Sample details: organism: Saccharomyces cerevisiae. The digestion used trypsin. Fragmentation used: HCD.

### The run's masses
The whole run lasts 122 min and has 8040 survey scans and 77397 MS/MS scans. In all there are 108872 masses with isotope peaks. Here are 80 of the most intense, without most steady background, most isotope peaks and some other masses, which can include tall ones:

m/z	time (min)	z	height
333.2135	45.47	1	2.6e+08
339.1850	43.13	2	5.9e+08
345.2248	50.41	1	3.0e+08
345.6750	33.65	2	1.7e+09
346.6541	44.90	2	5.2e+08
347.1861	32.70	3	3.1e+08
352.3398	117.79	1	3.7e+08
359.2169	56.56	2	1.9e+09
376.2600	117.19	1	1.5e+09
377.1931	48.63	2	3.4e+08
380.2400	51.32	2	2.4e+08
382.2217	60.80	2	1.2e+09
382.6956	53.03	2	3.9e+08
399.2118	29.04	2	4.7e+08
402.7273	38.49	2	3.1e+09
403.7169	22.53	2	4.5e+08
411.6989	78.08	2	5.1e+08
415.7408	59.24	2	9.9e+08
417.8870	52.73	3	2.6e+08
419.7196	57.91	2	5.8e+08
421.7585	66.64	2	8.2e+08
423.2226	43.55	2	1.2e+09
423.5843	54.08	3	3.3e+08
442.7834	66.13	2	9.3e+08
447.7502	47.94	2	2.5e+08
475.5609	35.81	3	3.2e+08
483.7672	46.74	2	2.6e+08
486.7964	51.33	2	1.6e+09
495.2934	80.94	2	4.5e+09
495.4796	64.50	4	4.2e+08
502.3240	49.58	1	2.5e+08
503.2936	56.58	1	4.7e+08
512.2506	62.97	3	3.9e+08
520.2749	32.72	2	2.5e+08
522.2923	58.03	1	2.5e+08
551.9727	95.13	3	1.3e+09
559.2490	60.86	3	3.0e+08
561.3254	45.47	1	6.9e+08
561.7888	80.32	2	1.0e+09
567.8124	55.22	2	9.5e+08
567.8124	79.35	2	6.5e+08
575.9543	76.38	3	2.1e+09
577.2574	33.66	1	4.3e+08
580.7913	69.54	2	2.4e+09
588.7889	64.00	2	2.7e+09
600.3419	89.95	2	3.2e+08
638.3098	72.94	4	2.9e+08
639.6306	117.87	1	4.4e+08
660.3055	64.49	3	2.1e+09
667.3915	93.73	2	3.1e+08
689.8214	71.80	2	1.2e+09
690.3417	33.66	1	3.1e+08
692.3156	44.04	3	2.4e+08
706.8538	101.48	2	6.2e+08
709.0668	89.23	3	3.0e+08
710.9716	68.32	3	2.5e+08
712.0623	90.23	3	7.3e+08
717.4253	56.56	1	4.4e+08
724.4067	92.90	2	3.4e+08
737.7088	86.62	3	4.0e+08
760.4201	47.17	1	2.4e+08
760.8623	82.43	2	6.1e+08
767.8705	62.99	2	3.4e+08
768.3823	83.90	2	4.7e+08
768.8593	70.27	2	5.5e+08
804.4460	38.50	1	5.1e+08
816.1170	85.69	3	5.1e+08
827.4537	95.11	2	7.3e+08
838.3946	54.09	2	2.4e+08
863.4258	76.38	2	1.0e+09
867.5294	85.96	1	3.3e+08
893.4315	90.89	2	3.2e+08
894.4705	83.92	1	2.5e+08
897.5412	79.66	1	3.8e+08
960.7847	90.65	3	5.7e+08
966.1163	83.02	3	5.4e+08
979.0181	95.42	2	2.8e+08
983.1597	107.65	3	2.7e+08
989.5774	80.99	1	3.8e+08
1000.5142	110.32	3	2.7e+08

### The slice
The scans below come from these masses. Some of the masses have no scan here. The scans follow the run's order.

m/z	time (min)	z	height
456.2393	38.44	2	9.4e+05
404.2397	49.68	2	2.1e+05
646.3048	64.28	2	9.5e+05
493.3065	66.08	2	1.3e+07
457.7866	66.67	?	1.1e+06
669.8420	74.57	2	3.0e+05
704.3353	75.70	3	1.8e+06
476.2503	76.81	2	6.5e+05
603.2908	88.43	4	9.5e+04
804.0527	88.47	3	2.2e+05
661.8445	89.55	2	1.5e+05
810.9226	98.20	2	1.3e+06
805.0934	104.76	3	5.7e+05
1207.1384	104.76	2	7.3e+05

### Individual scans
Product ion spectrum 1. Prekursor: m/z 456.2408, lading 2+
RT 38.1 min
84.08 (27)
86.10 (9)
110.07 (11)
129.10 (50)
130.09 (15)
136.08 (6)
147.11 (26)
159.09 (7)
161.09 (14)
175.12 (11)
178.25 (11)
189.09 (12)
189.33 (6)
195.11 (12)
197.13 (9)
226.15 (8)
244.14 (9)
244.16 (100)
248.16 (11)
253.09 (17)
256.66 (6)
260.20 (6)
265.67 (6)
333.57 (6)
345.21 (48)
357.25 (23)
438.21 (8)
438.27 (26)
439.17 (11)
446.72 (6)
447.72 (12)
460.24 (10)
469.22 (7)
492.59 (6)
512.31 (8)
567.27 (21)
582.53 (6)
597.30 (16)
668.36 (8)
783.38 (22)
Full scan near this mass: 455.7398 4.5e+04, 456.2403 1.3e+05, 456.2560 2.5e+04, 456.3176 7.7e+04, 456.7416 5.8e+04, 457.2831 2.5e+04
What it could be:
1. KWHDPTK - very high, 99%
Assignments:
  84.08 immonium K-NH3
  110.07 immonium H
  129.10 y1-H2O
  130.09 y1-NH3
  147.11 y1
  159.09 immonium W
  248.16 y2
  345.21 y3
  439.17 int WHD
  447.72 parent-NH3^2
  460.24 y4
  567.27 b4
  597.30 y5
  783.38 y6

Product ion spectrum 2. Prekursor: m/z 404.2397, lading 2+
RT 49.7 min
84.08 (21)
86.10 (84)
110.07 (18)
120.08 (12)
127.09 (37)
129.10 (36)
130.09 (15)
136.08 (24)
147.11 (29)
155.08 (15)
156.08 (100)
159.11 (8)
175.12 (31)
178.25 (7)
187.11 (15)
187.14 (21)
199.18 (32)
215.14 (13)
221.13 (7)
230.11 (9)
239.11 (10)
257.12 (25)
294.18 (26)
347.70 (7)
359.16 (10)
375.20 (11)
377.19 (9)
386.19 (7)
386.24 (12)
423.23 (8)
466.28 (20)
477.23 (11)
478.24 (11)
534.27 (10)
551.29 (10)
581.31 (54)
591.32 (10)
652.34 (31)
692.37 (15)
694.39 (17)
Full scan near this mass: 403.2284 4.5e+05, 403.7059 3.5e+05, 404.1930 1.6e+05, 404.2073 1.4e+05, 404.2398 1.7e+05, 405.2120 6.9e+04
What it could be: none found

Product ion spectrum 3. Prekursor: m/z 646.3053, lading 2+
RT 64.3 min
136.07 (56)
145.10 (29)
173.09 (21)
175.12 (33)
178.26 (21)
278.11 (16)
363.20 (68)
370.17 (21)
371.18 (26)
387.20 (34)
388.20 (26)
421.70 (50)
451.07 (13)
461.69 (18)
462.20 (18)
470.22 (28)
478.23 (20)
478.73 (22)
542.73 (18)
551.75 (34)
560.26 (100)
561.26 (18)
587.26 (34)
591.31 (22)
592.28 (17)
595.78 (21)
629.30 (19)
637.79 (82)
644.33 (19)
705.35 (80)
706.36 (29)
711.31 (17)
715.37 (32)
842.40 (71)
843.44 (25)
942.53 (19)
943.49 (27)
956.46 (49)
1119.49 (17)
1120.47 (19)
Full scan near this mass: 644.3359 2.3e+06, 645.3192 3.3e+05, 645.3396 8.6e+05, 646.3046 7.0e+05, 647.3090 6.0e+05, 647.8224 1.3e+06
What it could be:
1. TAYNHNIDTSR - very high, 99%
Assignments:
  136.07 immonium Y
  145.10 a2
  175.12 y1
  363.20 y3
  421.70 y7^2
  470.22 y8-NH3^2
  478.23 y4
  478.73 y8^2
  551.75 y9-NH3^2
  560.26 y9^2
  587.26 b5
  591.31 y5
  595.78 y10^2
  637.79 parent-NH3^2
  705.35 y6
  842.40 y7
  956.46 y8

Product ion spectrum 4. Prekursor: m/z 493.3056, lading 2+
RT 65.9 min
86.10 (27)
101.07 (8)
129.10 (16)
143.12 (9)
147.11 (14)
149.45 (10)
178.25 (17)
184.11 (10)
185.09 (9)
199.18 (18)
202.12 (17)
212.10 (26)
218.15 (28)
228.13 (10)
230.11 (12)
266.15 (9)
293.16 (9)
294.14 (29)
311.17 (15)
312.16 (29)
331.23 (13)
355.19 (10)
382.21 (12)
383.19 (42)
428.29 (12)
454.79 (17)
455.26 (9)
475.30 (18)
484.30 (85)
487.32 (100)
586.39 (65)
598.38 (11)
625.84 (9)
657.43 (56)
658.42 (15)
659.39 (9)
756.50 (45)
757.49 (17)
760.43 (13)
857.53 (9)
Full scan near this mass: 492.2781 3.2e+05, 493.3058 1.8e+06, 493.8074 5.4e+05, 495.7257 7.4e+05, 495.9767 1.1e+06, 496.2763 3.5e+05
What it could be:
1. QTVAVGVIKA - very high, 99%
Assignments:
  86.10 immonium L/I
  101.07 a1
  202.12 a2
  212.10 b2-H2O
  218.15 y2
  228.13 int AVG
  230.11 b2
  311.17 b3-H2O
  312.16 b3-NH3
  331.23 y3
  382.21 b4-H2O
  383.19 b4-NH3
  484.30 parent-H2O^2
  487.32 y5
  586.39 y6
  657.43 y7
  756.50 y8
  857.53 y9

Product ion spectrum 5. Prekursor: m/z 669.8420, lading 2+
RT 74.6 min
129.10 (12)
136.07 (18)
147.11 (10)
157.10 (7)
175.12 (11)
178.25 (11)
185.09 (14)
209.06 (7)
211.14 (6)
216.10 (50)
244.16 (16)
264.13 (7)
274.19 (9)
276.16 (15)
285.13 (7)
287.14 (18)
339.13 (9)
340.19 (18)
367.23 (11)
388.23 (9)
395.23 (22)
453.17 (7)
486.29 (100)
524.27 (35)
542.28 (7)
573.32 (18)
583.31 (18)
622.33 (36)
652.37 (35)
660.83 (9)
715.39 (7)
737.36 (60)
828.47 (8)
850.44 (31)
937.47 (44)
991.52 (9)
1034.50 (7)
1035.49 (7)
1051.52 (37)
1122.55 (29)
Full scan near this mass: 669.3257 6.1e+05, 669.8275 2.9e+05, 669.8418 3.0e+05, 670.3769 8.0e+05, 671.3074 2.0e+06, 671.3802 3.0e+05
What it could be:
1. SPYYINM(+15.99)PIPK - high, 90%
Assignments:
  129.10 y1-H2O
  136.07 immonium Y
  147.11 y1
  157.10 a2
  185.09 b2
  244.16 y2
  660.83 parent-H2O^2
  715.39 y6
  828.47 y7
  991.52 y8

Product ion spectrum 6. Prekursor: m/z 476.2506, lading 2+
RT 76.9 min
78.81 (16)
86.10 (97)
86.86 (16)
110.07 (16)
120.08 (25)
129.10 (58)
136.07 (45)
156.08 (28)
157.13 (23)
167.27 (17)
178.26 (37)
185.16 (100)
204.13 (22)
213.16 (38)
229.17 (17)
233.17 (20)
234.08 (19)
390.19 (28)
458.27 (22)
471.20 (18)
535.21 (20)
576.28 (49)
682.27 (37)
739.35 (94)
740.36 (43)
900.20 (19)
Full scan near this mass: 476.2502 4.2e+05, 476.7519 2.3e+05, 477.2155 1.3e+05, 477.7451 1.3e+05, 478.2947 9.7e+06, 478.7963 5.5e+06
What it could be:
1. LVYWADGK - very high, 98%
Assignments:
  86.10 immonium L/I
  129.10 y1-H2O
  136.07 immonium Y
  185.16 a2
  204.13 y2
  213.16 b2
  390.19 y4
  576.28 y5
  739.35 y6

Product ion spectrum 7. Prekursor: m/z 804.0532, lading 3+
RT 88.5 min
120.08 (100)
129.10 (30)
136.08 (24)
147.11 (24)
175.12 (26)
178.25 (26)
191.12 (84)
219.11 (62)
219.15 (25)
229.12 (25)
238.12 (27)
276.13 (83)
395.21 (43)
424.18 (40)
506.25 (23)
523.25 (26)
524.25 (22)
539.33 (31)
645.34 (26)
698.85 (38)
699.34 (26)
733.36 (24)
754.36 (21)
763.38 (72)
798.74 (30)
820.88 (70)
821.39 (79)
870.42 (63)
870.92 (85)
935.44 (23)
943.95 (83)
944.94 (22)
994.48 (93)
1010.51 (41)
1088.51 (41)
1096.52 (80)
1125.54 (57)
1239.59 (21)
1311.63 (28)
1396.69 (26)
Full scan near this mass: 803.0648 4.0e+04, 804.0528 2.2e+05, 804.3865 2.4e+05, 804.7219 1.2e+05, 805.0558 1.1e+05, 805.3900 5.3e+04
What it could be:
1. FAGFTFVDESAIDEHVNNNRK - very high, 99%
Assignments:
  120.08 immonium F
  129.10 y1-H2O
  147.11 y1
  191.12 a2
  219.11 b2
  229.12 int ID
  276.13 b3
  524.25 b5
  645.34 y5
  698.85 y12^2
  754.36 y13-H2O^2
  763.38 y13^2
  820.88 y14^2
  821.39 y14^2 M+1
  870.42 y15^2
  870.92 y15^2 M+1
  935.44 y16-NH3^2
  943.95 y16^2
  994.48 y17^2
  1010.51 y8
  1096.52 y19^2
  1125.54 y9
  1396.69 y12

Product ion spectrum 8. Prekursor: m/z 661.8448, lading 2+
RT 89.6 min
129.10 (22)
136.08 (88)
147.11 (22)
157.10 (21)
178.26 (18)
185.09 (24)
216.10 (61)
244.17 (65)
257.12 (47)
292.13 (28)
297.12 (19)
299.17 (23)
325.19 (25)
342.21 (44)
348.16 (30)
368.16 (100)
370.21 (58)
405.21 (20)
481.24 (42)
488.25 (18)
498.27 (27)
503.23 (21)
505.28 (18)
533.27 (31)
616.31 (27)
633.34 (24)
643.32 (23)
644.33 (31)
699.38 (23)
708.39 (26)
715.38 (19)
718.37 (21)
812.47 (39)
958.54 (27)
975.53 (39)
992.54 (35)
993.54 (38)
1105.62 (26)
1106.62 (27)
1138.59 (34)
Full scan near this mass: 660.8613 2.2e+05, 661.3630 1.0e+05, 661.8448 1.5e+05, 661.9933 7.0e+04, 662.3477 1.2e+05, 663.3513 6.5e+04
Relative to scan 5, the neutral mass is about 15.99 Da lighter. Recurring here: scan 5's b2, y1 and y2. Moved by the same mass: that scan's y6 to 699.38, y7 to 812.47, y8 to 975.53.
What it could be:
1. SPYYINMPIPK - very high, 99%
Assignments:
  129.10 y1-H2O
  136.08 immonium Y
  147.11 y1
  157.10 a2
  185.09 b2
  244.17 y2
  348.16 b3
  699.38 y6
  812.47 y7
  975.53 y8
  1138.59 y9

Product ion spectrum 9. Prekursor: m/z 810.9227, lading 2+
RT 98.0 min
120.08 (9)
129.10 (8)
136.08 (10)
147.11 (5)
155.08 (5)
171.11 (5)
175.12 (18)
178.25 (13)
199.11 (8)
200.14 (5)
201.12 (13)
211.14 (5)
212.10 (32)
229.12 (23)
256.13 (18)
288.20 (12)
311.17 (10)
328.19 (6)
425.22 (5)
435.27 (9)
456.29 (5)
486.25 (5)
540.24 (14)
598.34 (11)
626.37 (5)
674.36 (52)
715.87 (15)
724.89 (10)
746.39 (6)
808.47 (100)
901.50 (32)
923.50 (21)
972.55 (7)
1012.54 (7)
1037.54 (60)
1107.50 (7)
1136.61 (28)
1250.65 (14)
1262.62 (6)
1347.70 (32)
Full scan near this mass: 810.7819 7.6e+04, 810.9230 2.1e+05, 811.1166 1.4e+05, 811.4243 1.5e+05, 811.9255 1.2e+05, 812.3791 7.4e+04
What it could be:
1. ATTPNVNDPIYFLR - very high, 99%
Assignments:
  120.08 immonium F
  136.08 immonium Y
  155.08 b2-H2O
  171.11 int TP-CO
  175.12 y1
  199.11 int TP
  211.14 int PI
  212.10 int PN
  256.13 b3-H2O
  288.20 y2
  311.17 int PNV
  425.22 int PNVN
  435.27 y3
  540.24 int PNVND
  598.34 y4
  674.36 y11^2
  715.87 y12-H2O^2
  808.47 y6
  923.50 y7
  1037.54 y8
  1136.61 y9
  1250.65 y10
  1347.70 y11

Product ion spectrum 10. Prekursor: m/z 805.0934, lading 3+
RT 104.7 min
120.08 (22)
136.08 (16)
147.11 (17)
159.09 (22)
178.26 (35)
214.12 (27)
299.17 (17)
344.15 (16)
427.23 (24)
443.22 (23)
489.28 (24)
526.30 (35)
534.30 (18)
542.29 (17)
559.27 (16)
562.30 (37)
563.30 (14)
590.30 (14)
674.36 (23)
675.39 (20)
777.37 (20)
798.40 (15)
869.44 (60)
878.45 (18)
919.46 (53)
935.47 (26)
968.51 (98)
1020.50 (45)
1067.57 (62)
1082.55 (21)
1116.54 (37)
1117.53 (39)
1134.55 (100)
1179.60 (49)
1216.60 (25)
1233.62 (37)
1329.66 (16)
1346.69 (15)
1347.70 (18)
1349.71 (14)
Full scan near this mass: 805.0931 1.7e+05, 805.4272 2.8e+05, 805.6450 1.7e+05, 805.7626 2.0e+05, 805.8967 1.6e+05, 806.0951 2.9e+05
What it could be:
1. VAQQVVDEVVLVNTDEIC[+71.0371]AAVK - high, 90%
Assignments:
  147.11 y1
  214.12 int VN
  299.17 b3
  344.15 int VDE
  427.23 b4
  526.30 b5
  559.27 y10-NH3^2
  562.30 y5
  675.39 y6
  869.44 b8
  919.46 y8
  968.51 b9
  1020.50 y9
  1067.57 b10
  1116.54 y10-H2O
  1117.53 y10-NH3
  1134.55 y10
  1216.60 y11-NH3
  1233.62 y11
  1329.66 y12-NH3
  1346.69 y12
  1347.70 y12 M+1

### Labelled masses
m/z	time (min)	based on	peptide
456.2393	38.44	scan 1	KWHDPTK
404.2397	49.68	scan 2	unassigned
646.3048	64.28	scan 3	TAYNHNIDTSR
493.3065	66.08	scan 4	QTVAVGVIKA
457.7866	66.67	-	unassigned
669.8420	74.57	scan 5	SPYYINM(+15.99)PIPK
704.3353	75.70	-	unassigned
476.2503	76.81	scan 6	LVYWADGK
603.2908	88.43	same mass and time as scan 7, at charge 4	FAGFTFVDESAIDEHVNNNRK
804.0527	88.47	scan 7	FAGFTFVDESAIDEHVNNNRK
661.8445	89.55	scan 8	SPYYINMPIPK
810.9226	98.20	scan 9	ATTPNVNDPIYFLR
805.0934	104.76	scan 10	VAQQVVDEVVLVNTDEIC[+71.0371]AAVK
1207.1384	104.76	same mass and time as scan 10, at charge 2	VAQQVVDEVVLVNTDEIC[+71.0371]AAVK